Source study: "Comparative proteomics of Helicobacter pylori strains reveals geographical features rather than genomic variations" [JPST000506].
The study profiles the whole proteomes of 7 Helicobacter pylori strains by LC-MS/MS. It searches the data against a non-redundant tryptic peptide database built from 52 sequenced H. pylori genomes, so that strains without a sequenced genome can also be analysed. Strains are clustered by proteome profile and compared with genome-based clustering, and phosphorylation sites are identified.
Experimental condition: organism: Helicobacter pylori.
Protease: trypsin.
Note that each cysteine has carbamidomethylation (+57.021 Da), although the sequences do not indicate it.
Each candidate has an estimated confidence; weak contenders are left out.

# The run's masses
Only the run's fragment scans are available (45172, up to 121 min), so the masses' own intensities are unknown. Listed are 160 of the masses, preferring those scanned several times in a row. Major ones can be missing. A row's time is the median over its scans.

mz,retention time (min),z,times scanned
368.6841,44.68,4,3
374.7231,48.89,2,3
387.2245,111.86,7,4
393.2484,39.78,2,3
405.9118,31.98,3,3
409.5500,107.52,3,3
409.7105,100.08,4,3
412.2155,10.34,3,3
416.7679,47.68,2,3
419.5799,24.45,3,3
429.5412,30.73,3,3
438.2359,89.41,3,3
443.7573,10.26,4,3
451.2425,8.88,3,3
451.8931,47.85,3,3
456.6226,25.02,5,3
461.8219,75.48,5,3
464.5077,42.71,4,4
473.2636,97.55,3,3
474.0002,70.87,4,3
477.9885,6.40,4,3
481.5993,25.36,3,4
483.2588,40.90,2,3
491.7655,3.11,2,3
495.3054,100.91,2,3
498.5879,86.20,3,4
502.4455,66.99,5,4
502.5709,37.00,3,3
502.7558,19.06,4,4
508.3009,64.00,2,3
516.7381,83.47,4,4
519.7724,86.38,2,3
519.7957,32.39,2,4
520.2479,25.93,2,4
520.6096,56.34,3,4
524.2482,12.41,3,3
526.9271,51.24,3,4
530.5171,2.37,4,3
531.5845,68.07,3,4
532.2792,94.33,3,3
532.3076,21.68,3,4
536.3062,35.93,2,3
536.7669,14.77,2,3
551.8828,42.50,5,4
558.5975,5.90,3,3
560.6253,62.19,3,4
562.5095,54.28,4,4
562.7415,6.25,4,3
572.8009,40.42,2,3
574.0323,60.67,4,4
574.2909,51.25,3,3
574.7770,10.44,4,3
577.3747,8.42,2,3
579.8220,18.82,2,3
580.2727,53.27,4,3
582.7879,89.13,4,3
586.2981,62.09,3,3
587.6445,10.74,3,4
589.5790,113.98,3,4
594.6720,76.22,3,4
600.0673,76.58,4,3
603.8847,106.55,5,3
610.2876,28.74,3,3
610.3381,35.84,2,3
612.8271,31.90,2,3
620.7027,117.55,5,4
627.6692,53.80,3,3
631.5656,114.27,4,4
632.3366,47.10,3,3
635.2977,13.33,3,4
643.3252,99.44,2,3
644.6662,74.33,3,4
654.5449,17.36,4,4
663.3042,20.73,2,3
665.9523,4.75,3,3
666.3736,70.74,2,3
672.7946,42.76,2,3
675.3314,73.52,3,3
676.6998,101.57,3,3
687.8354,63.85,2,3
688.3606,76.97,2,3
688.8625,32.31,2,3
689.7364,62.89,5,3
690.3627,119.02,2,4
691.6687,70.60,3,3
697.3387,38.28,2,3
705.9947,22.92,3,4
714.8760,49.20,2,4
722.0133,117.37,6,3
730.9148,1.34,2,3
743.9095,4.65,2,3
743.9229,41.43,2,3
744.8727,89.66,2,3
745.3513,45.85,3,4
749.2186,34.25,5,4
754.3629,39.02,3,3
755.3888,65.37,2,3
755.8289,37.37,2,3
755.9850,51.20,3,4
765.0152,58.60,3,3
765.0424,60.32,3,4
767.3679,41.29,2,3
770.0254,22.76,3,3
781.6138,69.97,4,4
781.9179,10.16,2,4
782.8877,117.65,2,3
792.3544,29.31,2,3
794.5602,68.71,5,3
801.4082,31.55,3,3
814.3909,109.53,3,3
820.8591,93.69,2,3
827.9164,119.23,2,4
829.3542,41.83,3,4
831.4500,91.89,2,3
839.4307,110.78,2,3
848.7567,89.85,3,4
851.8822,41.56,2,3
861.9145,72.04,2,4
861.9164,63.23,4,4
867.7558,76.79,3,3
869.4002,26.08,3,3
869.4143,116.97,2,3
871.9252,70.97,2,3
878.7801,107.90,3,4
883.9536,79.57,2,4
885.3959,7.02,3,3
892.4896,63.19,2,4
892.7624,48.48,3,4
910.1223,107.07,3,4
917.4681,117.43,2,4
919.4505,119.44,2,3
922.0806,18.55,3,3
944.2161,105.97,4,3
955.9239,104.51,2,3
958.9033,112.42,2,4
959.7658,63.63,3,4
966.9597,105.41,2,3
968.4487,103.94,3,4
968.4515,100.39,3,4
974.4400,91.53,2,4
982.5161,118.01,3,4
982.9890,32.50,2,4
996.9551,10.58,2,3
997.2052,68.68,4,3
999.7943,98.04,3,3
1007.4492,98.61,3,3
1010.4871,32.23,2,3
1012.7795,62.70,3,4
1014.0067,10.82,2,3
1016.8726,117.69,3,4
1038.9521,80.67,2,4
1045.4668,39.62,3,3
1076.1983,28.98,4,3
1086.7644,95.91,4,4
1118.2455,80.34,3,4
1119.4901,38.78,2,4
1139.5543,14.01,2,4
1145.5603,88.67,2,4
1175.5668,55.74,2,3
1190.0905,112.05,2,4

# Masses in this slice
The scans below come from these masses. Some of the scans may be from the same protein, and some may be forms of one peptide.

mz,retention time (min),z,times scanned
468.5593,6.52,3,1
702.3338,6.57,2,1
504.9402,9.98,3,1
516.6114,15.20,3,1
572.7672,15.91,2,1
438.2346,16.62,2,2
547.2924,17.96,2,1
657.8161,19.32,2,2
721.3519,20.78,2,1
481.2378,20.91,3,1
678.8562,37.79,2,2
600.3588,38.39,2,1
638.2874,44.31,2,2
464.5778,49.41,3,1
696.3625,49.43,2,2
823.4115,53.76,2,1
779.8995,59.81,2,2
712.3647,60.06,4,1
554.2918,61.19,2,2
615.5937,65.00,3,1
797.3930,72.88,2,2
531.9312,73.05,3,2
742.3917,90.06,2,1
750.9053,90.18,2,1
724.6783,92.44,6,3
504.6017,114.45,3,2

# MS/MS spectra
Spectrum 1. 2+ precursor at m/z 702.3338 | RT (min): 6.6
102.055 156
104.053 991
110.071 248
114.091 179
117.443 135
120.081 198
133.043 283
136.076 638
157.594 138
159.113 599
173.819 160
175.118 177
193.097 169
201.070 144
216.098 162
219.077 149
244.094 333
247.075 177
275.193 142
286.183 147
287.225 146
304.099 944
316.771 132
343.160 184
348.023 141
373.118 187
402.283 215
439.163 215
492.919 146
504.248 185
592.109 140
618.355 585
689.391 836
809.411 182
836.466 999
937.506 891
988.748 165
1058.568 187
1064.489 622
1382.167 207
Call: MDGYTFASEVRK (confidence 99%)
Peak assignments:
imm E	102.055
imm M	104.053
imm F	120.081
imm Y	136.076
a2	219.077
b2	247.075
y2-NH3	286.183
b3	304.099
y3	402.283
y5	618.355
y6	689.391
y7	836.466
y8	937.506

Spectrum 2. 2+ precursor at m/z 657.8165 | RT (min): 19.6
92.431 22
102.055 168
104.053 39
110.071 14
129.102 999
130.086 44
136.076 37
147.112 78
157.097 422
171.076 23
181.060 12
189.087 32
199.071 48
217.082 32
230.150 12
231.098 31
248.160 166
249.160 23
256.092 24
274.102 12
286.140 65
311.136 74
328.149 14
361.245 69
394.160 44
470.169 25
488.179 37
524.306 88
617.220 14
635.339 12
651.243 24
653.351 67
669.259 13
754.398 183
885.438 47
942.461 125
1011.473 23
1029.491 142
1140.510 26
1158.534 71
Call: GVESGMTEYITK (confidence 99%)
Peak assignments:
imm E	102.055
imm M	104.053
a2	129.102
y1-NH3	130.086
imm Y	136.076
y1	147.112
b2	157.097
internal ES-CO	189.087
internal ES-H2O	199.071
internal ES	217.082
y2-H2O	230.150
internal TE	231.098
y2	248.160
internal ESG-H2O	256.092
internal ESG	274.102
b3	286.140
y3	361.245
internal TEY	394.160
y4	524.306
y5-H2O	635.339
y5	653.351
y6	754.398
y7	885.438
y8	942.461
y9-H2O	1011.473
y9	1029.491
y10	1158.534

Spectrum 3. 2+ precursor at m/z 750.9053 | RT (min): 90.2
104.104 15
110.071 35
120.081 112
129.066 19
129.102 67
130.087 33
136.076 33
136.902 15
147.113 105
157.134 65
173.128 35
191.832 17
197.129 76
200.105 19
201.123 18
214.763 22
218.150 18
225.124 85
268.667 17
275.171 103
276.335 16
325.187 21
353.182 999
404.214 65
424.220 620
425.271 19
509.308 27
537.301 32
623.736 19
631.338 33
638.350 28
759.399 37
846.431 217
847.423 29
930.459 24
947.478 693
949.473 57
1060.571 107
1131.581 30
Call: QLQAITSQNLEGAK (confidence 99%)
Peak assignments:
internal GA	129.066
y1-H2O	129.102
y1-NH3	130.087
y1	147.113
internal QA	200.105
y2-NH3	201.123
y2	218.150
b2-NH3	225.124
y3	275.171
b3-NH3	353.182
y4	404.214
b4-NH3	424.220
b5-NH3	537.301
y6	631.338
b6-NH3	638.350
y7	759.399
y8	846.431
y9-NH3	930.459
y9	947.478
y10	1060.571

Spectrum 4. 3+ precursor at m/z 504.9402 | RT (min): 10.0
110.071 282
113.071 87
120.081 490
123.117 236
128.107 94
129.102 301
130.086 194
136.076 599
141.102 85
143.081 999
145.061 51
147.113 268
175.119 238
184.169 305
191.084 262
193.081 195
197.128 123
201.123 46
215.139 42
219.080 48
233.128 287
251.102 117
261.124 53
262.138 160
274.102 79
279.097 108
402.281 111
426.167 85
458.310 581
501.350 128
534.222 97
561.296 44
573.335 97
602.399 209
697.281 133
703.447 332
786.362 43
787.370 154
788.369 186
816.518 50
Call: PYSGEYLTTVVKR (confidence 99%)
Peak assignments:
imm Y	136.076
y1	175.119
a2	233.128
b2	261.124
internal SGE	274.102
y3	402.281
y4	501.350
b5	534.222
y5	602.399
b6	697.281
y6	703.447

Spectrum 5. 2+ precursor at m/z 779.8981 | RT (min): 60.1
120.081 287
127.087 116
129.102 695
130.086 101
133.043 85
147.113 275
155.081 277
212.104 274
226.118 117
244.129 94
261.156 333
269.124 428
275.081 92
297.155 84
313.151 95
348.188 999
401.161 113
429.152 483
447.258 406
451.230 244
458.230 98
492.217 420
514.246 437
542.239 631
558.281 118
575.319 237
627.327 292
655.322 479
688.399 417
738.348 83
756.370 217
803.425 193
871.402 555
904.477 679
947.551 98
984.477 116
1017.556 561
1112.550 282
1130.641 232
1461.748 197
Call: PGGGCLLTDIQVSNK (confidence 99%)
Peak assignments:
a2	127.087
y1-H2O	129.102
y1-NH3	130.086
imm C(cam)	133.043
y1	147.113
b2	155.081
b3	212.104
y2-NH3	244.129
y2	261.156
b4	269.124
internal GGC	275.081
y3	348.188
a5	401.161
b5	429.152
y4	447.258
a6	514.246
b6	542.239
y5-NH3	558.281
y5	575.319
a7	627.327
b7	655.322
y6	688.399
b8	756.370
y7	803.425
b9	871.402
y8	904.477
b10	984.477
y9	1017.556
b11	1112.550
y10	1130.641
y14	1461.748

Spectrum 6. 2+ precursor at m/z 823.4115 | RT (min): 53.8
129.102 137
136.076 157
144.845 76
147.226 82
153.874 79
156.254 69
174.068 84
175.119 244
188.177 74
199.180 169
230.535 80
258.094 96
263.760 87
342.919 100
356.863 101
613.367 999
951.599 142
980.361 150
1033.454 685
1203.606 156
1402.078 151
Call: EVGEEARFDPILDR (confidence 60%)
Peak assignments:
y1	175.119
y5	613.367
b9	1033.454

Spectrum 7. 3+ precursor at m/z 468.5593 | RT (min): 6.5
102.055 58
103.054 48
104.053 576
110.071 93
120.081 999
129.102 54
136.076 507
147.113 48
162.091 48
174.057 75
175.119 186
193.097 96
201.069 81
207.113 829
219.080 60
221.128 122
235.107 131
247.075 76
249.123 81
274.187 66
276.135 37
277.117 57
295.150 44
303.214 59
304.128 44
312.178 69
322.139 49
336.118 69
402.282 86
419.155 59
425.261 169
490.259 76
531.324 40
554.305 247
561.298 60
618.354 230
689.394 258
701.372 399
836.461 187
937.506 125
The same neutral mass as scan 1, at another charge and at about the same time. The peaks in common include scan 1's b2, y3, y5, y6, y7 and y8.
Call: MDGYTFASEVRK (confidence 99%)
Peak assignments:
imm E	102.055
imm M	104.053
imm F	120.081
y1-H2O	129.102
imm Y	136.076
y1	147.113
a2	219.080
internal TF-CO	221.128
b2	247.075
internal TF	249.123
y2	303.214
internal GYT-H2O	304.128
internal GYT	322.139
internal DGY	336.118
y3	402.282
y4	531.324
y5	618.354
y6	689.394
y7	836.461
y8	937.506

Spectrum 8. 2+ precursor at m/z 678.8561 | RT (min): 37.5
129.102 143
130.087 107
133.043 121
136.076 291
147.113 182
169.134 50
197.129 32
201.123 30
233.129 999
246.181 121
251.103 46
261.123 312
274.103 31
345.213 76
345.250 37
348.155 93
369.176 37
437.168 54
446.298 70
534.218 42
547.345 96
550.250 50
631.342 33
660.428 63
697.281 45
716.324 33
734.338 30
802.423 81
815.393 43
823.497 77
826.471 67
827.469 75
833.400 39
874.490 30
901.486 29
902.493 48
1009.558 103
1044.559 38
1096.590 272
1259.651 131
Compared with scan 4, the neutral mass is about 156.10 Da lighter. The peaks in common include scan 4's b2, b5 and b6. Shifted by that mass: scan 4's y3 to 246.181 (y2 here), y4 to 345.250 (y3 here), y5 to 446.298 (y4 here), y6 to 547.345 (y5 here).
Call: PYSGEYLTTVVK (confidence 99%)
Peak assignments:
y1-H2O	129.102
y1-NH3	130.087
imm Y	136.076
y1	147.113
internal TV	201.123
a2	233.129
y2	246.181
internal YS	251.103
b2	261.123
internal SGE	274.103
y3	345.250
b3	348.155
internal YSGE	437.168
y4	446.298
b5	534.218
y5	547.345
y6	660.428
b6	697.281
y7	823.497
y9	1009.558
y10	1096.590
y11	1259.651

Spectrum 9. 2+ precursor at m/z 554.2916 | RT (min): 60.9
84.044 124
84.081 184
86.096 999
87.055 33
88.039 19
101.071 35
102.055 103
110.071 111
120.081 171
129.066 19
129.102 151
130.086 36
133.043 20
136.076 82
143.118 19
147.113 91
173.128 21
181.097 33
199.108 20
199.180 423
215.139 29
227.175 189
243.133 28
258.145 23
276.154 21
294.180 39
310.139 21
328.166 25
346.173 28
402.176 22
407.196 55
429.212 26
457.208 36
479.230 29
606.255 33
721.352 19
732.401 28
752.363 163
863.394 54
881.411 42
Call: LLEPTFMEK (confidence 99%)
Peak assignments:
imm E-H2O	84.044
imm K-NH3	84.081
imm L/I	86.096
imm E	102.055
imm F	120.081
y1-H2O	129.102
y1-NH3	130.086
y1	147.113
internal PT-H2O	181.097
internal PT	199.108
a2	199.180
internal LE-CO	215.139
b2	227.175
internal LE	243.133
y2-H2O	258.145
y2	276.154
internal PTF-H2O	328.166
internal PTF	346.173
y3	407.196
internal PTFME	606.255
y6	752.363
y7-H2O	863.394
y7	881.411

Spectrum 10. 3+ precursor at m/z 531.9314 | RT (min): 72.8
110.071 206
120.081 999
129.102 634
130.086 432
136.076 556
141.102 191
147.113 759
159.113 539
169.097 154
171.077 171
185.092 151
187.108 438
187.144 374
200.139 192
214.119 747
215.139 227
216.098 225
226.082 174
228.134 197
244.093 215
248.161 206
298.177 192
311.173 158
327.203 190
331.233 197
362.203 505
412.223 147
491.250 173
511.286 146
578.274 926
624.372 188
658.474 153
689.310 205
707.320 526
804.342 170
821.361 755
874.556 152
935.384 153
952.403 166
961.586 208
Call: VNITTLMNESENTK (confidence 99%)
Peak assignments:
y1-H2O	129.102
y1-NH3	130.086
y1	147.113
internal IT-CO	187.144
internal NI-CO	200.139
b2	214.119
internal IT	215.139
internal NT	216.098
internal NE-H2O	226.082
internal NI	228.134
internal NE	244.093
y2	248.161
b3	327.203
y3	362.203
y4	491.250
b5-H2O	511.286
y5	578.274
b6-H2O	624.372
y6-H2O	689.310
y6	707.320
y7-NH3	804.342
y7	821.361
y8-NH3	935.384
y8	952.403

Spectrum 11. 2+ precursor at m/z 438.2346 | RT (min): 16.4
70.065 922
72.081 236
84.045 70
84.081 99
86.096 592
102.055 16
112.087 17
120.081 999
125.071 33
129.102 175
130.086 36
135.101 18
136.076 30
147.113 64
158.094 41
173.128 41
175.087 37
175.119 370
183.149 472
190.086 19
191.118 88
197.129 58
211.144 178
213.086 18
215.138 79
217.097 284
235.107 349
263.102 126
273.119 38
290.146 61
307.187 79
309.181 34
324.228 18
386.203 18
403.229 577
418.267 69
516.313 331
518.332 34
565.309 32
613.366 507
Call: FDPILDR (confidence 98%)
Peak assignments:
imm P	70.065
imm L/I	86.096
imm R-NH3	112.087
imm F	120.081
y1-NH3	158.094
y1	175.119
internal PI-CO	183.149
internal PI	211.144
internal DP	213.086
a2	235.107
b2	263.102
y2-NH3	273.119
y2	290.146
y5^2+	307.187
internal PIL	324.228
y3-NH3	386.203
y3	403.229
y4	516.313
y5	613.366

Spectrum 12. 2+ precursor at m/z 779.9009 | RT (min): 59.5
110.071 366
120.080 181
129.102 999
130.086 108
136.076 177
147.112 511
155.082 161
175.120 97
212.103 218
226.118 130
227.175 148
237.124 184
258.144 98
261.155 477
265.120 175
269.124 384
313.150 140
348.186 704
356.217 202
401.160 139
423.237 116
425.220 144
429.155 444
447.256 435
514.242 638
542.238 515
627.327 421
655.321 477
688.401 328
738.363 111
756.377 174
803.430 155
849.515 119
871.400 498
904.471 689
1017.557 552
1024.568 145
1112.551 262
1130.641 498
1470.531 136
The same precursor as scan 5. Recurring here: that scan's y2, y3, y4, y6, y7, y8, y9 and y10.
Call: PGGGCLLTDIQVSNK (confidence 99%)
Peak assignments:
y1-H2O	129.102
y1-NH3	130.086
y1	147.112
b2	155.082
b3	212.103
internal LL	227.175
y2	261.155
b4	269.124
y3	348.186
a5	401.160
b5	429.155
y4	447.256
a6	514.242
b6	542.238
a7	627.327
b7	655.321
y6	688.401
b8-H2O	738.363
b8	756.377
y7	803.430
b9	871.400
y8	904.471
y9	1017.557
b11	1112.551
y10	1130.641

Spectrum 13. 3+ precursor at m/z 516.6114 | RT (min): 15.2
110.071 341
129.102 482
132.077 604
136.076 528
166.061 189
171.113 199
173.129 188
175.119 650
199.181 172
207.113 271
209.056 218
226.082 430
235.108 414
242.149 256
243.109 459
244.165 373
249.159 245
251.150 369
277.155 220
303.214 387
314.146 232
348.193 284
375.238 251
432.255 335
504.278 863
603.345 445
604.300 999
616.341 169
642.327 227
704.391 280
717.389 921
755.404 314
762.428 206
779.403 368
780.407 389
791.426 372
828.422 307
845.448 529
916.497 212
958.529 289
Call: NQAYLIQIGDEKR (confidence 99%)
Peak assignments:
imm Y	136.076
internal IG	171.113
y1	175.119
internal AY-CO	207.113
b2-NH3	226.082
internal AY	235.108
internal IQ	242.149
b2	243.109
internal YL-CO	249.159
internal YL	277.155
y2	303.214
b3	314.146
internal AYL	348.193
y3	432.255
y5	604.300
y6	717.389
y7-NH3	828.422
y7	845.448
y8	958.529

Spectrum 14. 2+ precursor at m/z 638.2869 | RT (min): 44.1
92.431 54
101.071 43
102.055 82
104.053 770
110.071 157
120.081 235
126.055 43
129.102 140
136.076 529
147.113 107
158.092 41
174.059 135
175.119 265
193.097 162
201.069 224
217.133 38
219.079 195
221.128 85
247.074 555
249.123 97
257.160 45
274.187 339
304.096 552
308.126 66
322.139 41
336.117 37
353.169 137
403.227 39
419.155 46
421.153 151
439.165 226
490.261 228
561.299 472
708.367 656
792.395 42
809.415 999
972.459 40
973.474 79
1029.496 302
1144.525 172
Compared with scan 1, the neutral mass is about 128.09 Da lighter. Shared peaks include that scan's b2 and b3. Shifted by that mass: that scan's y3 to 274.187 (y2 here), y5 to 490.261 (y4 here), y6 to 561.299 (y5 here), y7 to 708.367 (y6 here), y8 to 809.415 (y7 here).
Call: MDGYTFASEVR (confidence 99%)
Peak assignments:
imm E	102.055
imm M	104.053
imm F	120.081
imm Y	136.076
y1-NH3	158.092
y1	175.119
a2	219.079
internal TF-CO	221.128
b2	247.074
internal TF	249.123
y2-NH3	257.160
y2	274.187
b3	304.096
internal GYT	322.139
internal DGY	336.117
y3	403.227
y4	490.261
y5	561.299
y6	708.367
y7-NH3	792.395
y7	809.415
y9	1029.496
y10	1144.525

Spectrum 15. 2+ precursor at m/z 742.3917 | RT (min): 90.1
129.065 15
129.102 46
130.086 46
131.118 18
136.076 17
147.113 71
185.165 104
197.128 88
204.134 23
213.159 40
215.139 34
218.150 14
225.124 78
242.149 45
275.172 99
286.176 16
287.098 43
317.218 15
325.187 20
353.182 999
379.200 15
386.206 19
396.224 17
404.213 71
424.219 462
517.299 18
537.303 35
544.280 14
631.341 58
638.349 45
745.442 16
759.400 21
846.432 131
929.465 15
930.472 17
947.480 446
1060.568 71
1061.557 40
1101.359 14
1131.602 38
Relative to scan 3, the neutral mass is about 17.03 Da lighter. The peaks in common include scan 3's y2, y3, y4, y6, y7, y8, y9 and y10.
Call: (-17.03)-QLQAITSQNLEGAK (confidence 99%)
Peak assignments:
internal GA	129.065
y1-H2O	129.102
y1-NH3	130.086
y1	147.113
a2	197.128
internal IT	215.139
y2	218.150
b2	225.124
internal LQ	242.149
y3	275.172
internal AIT	286.176
a3	325.187
b3	353.182
y4-H2O	386.206
a4	396.224
y4	404.213
b4	424.219
y5	517.299
b5	537.303
y6	631.341
b6	638.349
y7	759.400
y8	846.432
y9-H2O	929.465
y9-H2O 13C	930.472
y9	947.480
y10	1060.568
y11	1131.602

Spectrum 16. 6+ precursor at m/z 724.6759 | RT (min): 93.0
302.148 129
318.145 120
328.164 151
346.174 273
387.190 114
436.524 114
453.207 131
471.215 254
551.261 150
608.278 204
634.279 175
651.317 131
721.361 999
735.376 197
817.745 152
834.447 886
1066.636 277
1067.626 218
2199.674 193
Call: none found

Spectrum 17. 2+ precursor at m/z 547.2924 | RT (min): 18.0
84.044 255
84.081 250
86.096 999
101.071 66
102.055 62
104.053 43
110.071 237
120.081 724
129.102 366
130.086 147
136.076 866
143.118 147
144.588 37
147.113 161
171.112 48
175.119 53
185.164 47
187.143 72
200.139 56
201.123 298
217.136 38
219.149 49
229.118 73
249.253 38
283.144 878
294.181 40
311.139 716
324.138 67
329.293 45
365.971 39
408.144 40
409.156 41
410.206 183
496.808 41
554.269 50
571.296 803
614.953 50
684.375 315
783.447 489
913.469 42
Call: YFVLPNNAR (confidence 95%)
Peak assignments:
imm L/I	86.096
imm F	120.081
imm Y	136.076
y1	175.119
a2	283.144
b2	311.139
b3	410.206
y5-NH3	554.269
y5	571.296
y6	684.375
y7	783.447

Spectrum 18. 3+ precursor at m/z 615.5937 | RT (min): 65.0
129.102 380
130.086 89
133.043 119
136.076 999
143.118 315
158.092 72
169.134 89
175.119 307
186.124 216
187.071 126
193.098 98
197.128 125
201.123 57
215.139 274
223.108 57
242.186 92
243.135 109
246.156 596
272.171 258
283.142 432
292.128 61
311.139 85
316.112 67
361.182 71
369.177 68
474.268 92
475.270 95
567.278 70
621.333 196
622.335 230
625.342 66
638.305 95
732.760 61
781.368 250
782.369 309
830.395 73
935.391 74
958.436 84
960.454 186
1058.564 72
Call: YFNPCIDCHANMFR (confidence 90%)
Peak assignments:
imm C(cam)	133.043
imm Y	136.076
y1-NH3	158.092
y1	175.119
a2	283.142
b2	311.139
y4	567.278
y5	638.305
y7	935.391

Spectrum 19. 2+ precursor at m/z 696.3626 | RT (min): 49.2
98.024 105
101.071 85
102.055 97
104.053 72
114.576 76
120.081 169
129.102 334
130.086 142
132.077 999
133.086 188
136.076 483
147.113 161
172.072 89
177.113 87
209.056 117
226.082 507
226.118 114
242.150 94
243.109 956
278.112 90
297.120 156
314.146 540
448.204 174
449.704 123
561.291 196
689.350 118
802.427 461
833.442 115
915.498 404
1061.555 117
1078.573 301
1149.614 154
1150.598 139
Relative to scan 13, the neutral mass is about 156.10 Da lighter. Recurring here: that scan's b2 and b3. Moved by the same mass: that scan's y2 to 147.113 (y1 here), y5 to 448.204 (y4 here), y6 to 561.291 (y5 here), y7 to 689.350 (y6 here), y8 to 802.427 (y7 here).
Call: NQAYLIQIGDEK (confidence 99%)
Peak assignments:
imm Q	101.071
imm E	102.055
y1-H2O	129.102
y1-NH3	130.086
imm Y	136.076
y1	147.113
b2-NH3	226.082
internal IQ	242.150
b2	243.109
b3-NH3	297.120
b3	314.146
y4	448.204
y5	561.291
y6	689.350
y7	802.427
y9-NH3	1061.555
y9	1078.573
y10	1149.614

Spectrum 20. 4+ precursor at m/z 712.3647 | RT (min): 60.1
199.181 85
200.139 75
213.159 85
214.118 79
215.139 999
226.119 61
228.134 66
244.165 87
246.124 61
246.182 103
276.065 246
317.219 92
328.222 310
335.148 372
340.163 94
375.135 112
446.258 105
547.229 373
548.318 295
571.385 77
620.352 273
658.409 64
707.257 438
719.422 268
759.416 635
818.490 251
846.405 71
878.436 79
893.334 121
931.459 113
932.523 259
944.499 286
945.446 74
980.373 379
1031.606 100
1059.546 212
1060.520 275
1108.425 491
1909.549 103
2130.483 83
Call: TLLVTIRDTGSDTNNGKENEIEEAVK (confidence 90%)
Peak assignments:
b2	215.139
y2	246.182
y3	317.219
b3	328.222
y4	446.258
y8	931.459
y9	1060.520

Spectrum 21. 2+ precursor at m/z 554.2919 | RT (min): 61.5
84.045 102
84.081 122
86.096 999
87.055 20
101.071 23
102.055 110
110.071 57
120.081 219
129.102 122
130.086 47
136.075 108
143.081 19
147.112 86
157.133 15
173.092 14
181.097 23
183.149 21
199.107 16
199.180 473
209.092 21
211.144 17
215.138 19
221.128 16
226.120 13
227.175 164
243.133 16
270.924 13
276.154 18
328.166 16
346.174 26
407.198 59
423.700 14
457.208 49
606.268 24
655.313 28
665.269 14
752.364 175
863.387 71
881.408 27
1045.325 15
The same precursor as scan 9. Recurring here: scan 9's b2, y1, y2, y3, y6 and y7.
Call: LLEPTFMEK (confidence 99%)
Peak assignments:
imm E-H2O	84.045
imm K-NH3	84.081
imm L/I	86.096
imm E	102.055
imm F	120.081
y1-H2O	129.102
y1-NH3	130.086
y1	147.112
internal PT-H2O	181.097
internal PT	199.107
a2	199.180
internal LE-CO	215.138
b2	227.175
internal LE	243.133
y2	276.154
y5^2+	328.166
internal PTF	346.174
y3	407.198
y5	655.313
y6	752.364
y7-H2O	863.387
y7	881.408

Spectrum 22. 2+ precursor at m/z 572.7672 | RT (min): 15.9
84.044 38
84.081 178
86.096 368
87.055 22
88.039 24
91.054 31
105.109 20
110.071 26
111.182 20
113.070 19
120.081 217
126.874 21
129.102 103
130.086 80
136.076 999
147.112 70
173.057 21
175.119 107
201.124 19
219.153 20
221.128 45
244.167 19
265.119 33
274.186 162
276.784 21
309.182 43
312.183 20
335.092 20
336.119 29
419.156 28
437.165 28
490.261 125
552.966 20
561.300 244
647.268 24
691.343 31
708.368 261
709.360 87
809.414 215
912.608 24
Relative to scan 14, this peptide measures about 131.04 Da lighter. Shared peaks include scan 14's y1, y2, y4, y5, y6 and y7. Shifted by that mass: that scan's b3 to 173.057 (b2 here).
Call: DGYTFASEVR (confidence 99%)
Peak assignments:
imm E-H2O	84.044
a1	88.039
imm F	120.081
imm Y	136.076
b2	173.057
y1	175.119
internal YT	265.119
y2	274.186
b3	336.119
b4-H2O	419.156
b4	437.165
y4	490.261
y5	561.300
y6-NH3	691.343
y6	708.368
y7	809.414

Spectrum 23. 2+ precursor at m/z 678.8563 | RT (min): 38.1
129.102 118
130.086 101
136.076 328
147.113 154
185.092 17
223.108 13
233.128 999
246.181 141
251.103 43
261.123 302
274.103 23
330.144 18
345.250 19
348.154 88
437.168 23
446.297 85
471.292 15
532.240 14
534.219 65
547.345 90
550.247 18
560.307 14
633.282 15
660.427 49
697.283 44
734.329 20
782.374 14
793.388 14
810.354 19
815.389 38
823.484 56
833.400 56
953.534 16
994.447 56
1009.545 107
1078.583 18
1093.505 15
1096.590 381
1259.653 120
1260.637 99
Same precursor as scan 8. Shared peaks include that scan's y3, y4, y5, y6, y7, y9, y10 and y11.
Call: PYSGEYLTTVVK (confidence 99%)
Peak assignments:
y1-H2O	129.102
y1-NH3	130.086
imm Y	136.076
y1	147.113
internal YS-CO	223.108
a2	233.128
y2	246.181
internal YS	251.103
b2	261.123
internal SGE	274.103
b3-H2O	330.144
y3	345.250
b3	348.154
internal YSGE	437.168
y4	446.297
b5	534.219
y5	547.345
y6	660.427
b6	697.283
y7	823.484
b9-H2O	994.447
y9	1009.545
y10-H2O	1078.583
b10-H2O	1093.505
y10	1096.590
y11	1259.653

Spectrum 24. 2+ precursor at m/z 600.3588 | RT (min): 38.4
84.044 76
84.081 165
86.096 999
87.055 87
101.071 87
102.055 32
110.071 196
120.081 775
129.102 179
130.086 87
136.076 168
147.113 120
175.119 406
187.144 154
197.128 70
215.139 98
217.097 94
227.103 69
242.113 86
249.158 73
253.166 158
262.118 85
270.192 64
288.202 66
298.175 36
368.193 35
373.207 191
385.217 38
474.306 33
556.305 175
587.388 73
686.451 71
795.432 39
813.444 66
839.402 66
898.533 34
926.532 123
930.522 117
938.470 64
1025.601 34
Call: LRDEVLSLVR (confidence 99%)
Peak assignments:
imm E-H2O	84.044
imm L/I	86.096
imm E	102.055
y1	175.119
b2-NH3	253.166
b2	270.192
b3-NH3	368.193
b3	385.217
y4	474.306
y5	587.388
y6	686.451
b7-H2O	795.432
b7	813.444
a8	898.533
b8	926.532
y8	930.522
b9	1025.601

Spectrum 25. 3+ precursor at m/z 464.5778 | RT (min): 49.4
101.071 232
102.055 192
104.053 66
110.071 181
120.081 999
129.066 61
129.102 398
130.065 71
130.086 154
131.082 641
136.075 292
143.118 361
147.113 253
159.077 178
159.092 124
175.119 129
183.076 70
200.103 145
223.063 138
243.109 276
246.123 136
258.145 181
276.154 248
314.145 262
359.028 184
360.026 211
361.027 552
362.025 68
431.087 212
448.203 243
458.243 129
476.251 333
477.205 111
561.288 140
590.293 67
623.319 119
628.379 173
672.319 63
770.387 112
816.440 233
The same neutral mass as scan 19, at another charge and at about the same time. The peaks in common include that scan's b2, b3, y1, y4 and y5.
Call: NQAYLIQIGDEK (confidence 99%)
Peak assignments:
imm Q	101.071
imm E	102.055
y1-H2O	129.102
y1-NH3	130.086
imm Y	136.075
y1	147.113
b2	243.109
y2-H2O	258.145
y2	276.154
b3	314.145
y4	448.203
internal QAYL	476.251
b4	477.205
y5	561.288
b5	590.293
y6-NH3	672.319

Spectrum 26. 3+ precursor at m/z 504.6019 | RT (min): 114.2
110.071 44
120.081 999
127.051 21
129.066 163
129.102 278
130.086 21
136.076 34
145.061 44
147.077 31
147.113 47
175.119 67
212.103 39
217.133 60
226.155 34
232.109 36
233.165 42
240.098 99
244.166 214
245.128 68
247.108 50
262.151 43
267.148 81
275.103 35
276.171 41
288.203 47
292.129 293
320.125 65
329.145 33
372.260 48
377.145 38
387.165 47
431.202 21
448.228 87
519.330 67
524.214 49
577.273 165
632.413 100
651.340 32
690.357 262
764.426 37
Call: EQFFNDVLFKPK (confidence 90%)
Peak assignments:
imm F	120.081
y1-H2O	129.102
y1-NH3	130.086
y1	147.113
y2-H2O	226.155
b2-H2O	240.098
y2	244.166
internal FK	276.171
internal NDV	329.145
y3	372.260
internal FND	377.145
b3-H2O	387.165
y4	519.330
internal FFND	524.214
y5	632.413

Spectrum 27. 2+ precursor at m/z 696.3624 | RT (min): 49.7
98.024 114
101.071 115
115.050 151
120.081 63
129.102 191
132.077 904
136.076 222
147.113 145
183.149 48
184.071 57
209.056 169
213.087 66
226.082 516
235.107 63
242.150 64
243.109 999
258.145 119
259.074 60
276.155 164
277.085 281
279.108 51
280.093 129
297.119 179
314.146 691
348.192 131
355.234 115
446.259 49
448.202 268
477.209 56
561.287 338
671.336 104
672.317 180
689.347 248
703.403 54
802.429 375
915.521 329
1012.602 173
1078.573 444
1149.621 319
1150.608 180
The same precursor as scan 19. Shared peaks include scan 19's b3, y1, y4, y5, y6, y7, y9 and y10.
Call: NQAYLIQIGDEK (confidence 99%)
Peak assignments:
imm Q	101.071
y1-H2O	129.102
imm Y	136.076
y1	147.113
b2-NH3	226.082
internal AY	235.107
internal IQ	242.150
b2	243.109
y2-H2O	258.145
y2	276.155
b3-NH3	297.119
b3	314.146
internal AYL	348.192
internal LIQ	355.234
y4	448.202
b4	477.209
y5	561.287
y6-H2O	671.336
y6-NH3	672.317
y6	689.347
y7	802.429
y8	915.521
y9	1078.573
y10	1149.621

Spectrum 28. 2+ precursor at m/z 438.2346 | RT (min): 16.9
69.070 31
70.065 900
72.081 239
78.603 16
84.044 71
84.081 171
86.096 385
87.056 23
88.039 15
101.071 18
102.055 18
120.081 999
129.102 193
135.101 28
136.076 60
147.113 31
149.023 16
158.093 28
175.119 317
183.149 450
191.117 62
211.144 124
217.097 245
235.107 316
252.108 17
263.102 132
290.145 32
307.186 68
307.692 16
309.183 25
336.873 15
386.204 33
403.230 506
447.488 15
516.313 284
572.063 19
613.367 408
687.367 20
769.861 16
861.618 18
Same precursor as scan 11. The peaks in common include scan 11's b2, y1, y2, y3, y4, y5 and y5^2+.
Call: FDPILDR (confidence 98%)
Peak assignments:
imm P	70.065
imm L/I	86.096
imm D	88.039
imm F	120.081
y1-NH3	158.093
y1	175.119
internal PI-CO	183.149
internal PI	211.144
a2	235.107
b2	263.102
y2	290.145
y5^2+	307.186
y3-NH3	386.204
y3	403.230
y4	516.313
y5	613.367

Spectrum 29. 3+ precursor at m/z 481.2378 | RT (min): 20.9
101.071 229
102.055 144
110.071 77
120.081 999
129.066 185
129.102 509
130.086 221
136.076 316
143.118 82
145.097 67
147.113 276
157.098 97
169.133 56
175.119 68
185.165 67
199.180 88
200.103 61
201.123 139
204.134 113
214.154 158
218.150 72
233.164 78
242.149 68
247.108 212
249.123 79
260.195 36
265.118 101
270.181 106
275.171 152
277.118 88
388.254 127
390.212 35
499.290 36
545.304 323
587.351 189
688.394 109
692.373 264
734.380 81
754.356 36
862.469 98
Call: EYFENATAQIGAK (confidence 99%)
Peak assignments:
imm Q	101.071
a1	102.055
imm F	120.081
internal GA	129.066
y1-H2O	129.102
y1-NH3	130.086
imm Y	136.076
y1	147.113
internal AQ	200.103
y2-NH3	201.123
internal QI-CO	214.154
y2	218.150
internal QI	242.149
internal FE-CO	249.123
a2	265.118
y3	275.171
internal FE	277.118
y4	388.254
y5-NH3	499.290
y6	587.351
y7	688.394

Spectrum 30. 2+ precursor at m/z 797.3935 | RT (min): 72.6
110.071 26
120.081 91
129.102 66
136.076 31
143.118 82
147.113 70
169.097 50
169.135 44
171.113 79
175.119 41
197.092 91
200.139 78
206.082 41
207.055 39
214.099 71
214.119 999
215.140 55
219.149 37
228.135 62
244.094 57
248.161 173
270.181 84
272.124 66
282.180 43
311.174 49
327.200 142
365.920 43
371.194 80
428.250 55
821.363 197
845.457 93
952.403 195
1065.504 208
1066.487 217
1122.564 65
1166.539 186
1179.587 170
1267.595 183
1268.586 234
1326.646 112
The same neutral mass as scan 10, in a different charge state and at about the same time. Shared peaks include scan 10's b2, b3, y1, y2, y7 and y8.
Call: VNITTLMNESENTK (confidence 99%)
Peak assignments:
y1-H2O	129.102
y1	147.113
b2-NH3	197.092
internal NI-CO	200.139
b2	214.119
internal IT	215.140
internal NI	228.135
internal NE	244.094
y2	248.161
b3	327.200
b4	428.250
y7	821.363
y8	952.403
y10	1166.539
y11	1267.595

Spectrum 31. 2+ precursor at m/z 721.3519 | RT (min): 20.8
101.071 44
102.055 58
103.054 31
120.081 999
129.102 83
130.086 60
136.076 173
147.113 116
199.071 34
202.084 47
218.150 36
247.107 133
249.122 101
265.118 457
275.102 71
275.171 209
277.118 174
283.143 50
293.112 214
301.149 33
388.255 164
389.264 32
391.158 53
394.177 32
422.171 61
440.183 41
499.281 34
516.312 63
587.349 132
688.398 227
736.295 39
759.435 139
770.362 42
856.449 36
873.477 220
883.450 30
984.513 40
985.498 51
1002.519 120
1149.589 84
The same neutral mass as scan 29, in a different charge state and at about the same time. Recurring here: that scan's y1, y2, y3, y4, y6 and y7.
Call: EYFENATAQIGAK (confidence 99%)
Peak assignments:
imm Q	101.071
a1	102.055
imm F	120.081
y1-H2O	129.102
y1-NH3	130.086
imm Y	136.076
y1	147.113
y2	218.150
internal FE-CO	249.122
a2	265.118
b2-H2O	275.102
y3	275.171
internal FE	277.118
b2	293.112
internal TAQ	301.149
y4	388.255
internal FEN	391.158
b3-H2O	422.171
b3	440.183
y5	516.312
y6	587.349
y7	688.398
b6-H2O	736.295
y8	759.435
y9-NH3	856.449
y9	873.477
y10-H2O	984.513
y10-NH3	985.498
y10	1002.519
y11	1149.589

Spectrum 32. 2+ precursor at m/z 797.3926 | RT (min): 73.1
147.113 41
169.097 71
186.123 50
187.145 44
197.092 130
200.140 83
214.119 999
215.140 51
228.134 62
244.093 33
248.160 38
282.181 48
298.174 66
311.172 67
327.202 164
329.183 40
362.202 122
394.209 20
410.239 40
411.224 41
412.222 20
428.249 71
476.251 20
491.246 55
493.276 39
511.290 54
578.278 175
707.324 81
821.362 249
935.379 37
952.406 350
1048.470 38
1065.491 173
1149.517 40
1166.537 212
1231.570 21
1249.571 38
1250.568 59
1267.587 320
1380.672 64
Same neutral mass as scan 10, at another charge and at about the same time. Recurring here: that scan's y1, y2, y3, y4, y5, y6, y7 and y8.
Call: VNITTLMNESENTK (confidence 99%)
Peak assignments:
y1	147.113
a2	186.123
internal IT-CO	187.145
b2-NH3	197.092
internal NI-CO	200.140
b2	214.119
internal IT	215.140
internal NI	228.134
internal NE	244.093
y2	248.160
internal NIT-H2O	311.172
b3	327.202
internal NIT	329.183
y3	362.202
b4-H2O	410.239
b4-NH3	411.224
b4	428.249
y4	491.246
b5-H2O	511.290
y5	578.278
y6	707.324
y7	821.362
y8-NH3	935.379
y8	952.406
y9-NH3	1048.470
y9	1065.491
y10-NH3	1149.517
y10	1166.537
y11-H2O	1249.571
y11-NH3	1250.568
y11	1267.587
y12	1380.672

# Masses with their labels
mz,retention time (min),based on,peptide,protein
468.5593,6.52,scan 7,MDGYTFASEVRK,cheAY
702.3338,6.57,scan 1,MDGYTFASEVRK,cheAY
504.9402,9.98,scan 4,PYSGEYLTTVVKR,cheAY
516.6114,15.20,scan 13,NQAYLIQIGDEKR,ATP-binding protein (A0ABD7CAY4)
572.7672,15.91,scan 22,DGYTFASEVR,cheAY
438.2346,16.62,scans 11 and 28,FDPILDR,ATP-binding protein (A0ABD7CAY4)
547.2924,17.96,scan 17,YFVLPNNAR,ATP-binding protein (A0ABD7CAY4)
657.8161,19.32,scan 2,GVESGMTEYITK,cheAY
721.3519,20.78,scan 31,EYFENATAQIGAK,ATP-binding protein (A0ABD7CAY4)
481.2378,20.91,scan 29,EYFENATAQIGAK,ATP-binding protein (A0ABD7CAY4)
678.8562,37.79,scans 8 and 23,PYSGEYLTTVVK,cheAY
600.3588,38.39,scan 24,LRDEVLSLVR,cheAY
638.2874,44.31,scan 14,MDGYTFASEVR,cheAY
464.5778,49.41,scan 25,NQAYLIQIGDEK,ATP-binding protein (A0ABD7CAY4)
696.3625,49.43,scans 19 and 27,NQAYLIQIGDEK,ATP-binding protein (A0ABD7CAY4)
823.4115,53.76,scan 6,EVGEEARFDPILDR (uncertain),"ATP-binding protein (A0ABD7CAY4), if the peptide is right"
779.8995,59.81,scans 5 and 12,PGGGCLLTDIQVSNK,ATP-binding protein (A0ABD7CAY4)
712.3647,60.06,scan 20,TLLVTIRDTGSDTNNGKENEIEEAVK,cheAY
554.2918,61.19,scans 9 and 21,LLEPTFMEK,ATP-binding protein (A0ABD7CAY4)
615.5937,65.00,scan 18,YFNPCIDCHANMFR,ATP-binding protein (A0ABD7CAY4)
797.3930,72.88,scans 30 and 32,VNITTLMNESENTK,cheAY
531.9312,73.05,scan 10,VNITTLMNESENTK,cheAY
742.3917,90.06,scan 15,(-17.03)-QLQAITSQNLEGAK,a variant or close relative of cheAY
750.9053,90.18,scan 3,QLQAITSQNLEGAK,a variant or close relative of cheAY
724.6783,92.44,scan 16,unlabelled,-
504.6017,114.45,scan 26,EQFFNDVLFKPK,ATP-binding protein (A0ABD7CAY4)

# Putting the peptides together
- Scans 1, 2, 3, 4, 7, 8, 10, 14, 15, 20, 22, 23, 24, 30 and 32: 10 peptides of Sensor histidine kinase CheAY (cheAY, O25153) or of its close relatives.
- Scans 5, 9, 11, 12, 13, 17, 18, 19, 21, 25, 26, 27, 28, 29 and 31: 9 peptides of ATP-binding protein (HGK51_00075, A0ABD7CAY4). These scans cover residues 47-59, 67-78, 84-97, 145-151, 174-182, 217-231, 254-262 and 322-334 of its 350 residues. Scan 6 may belong here too.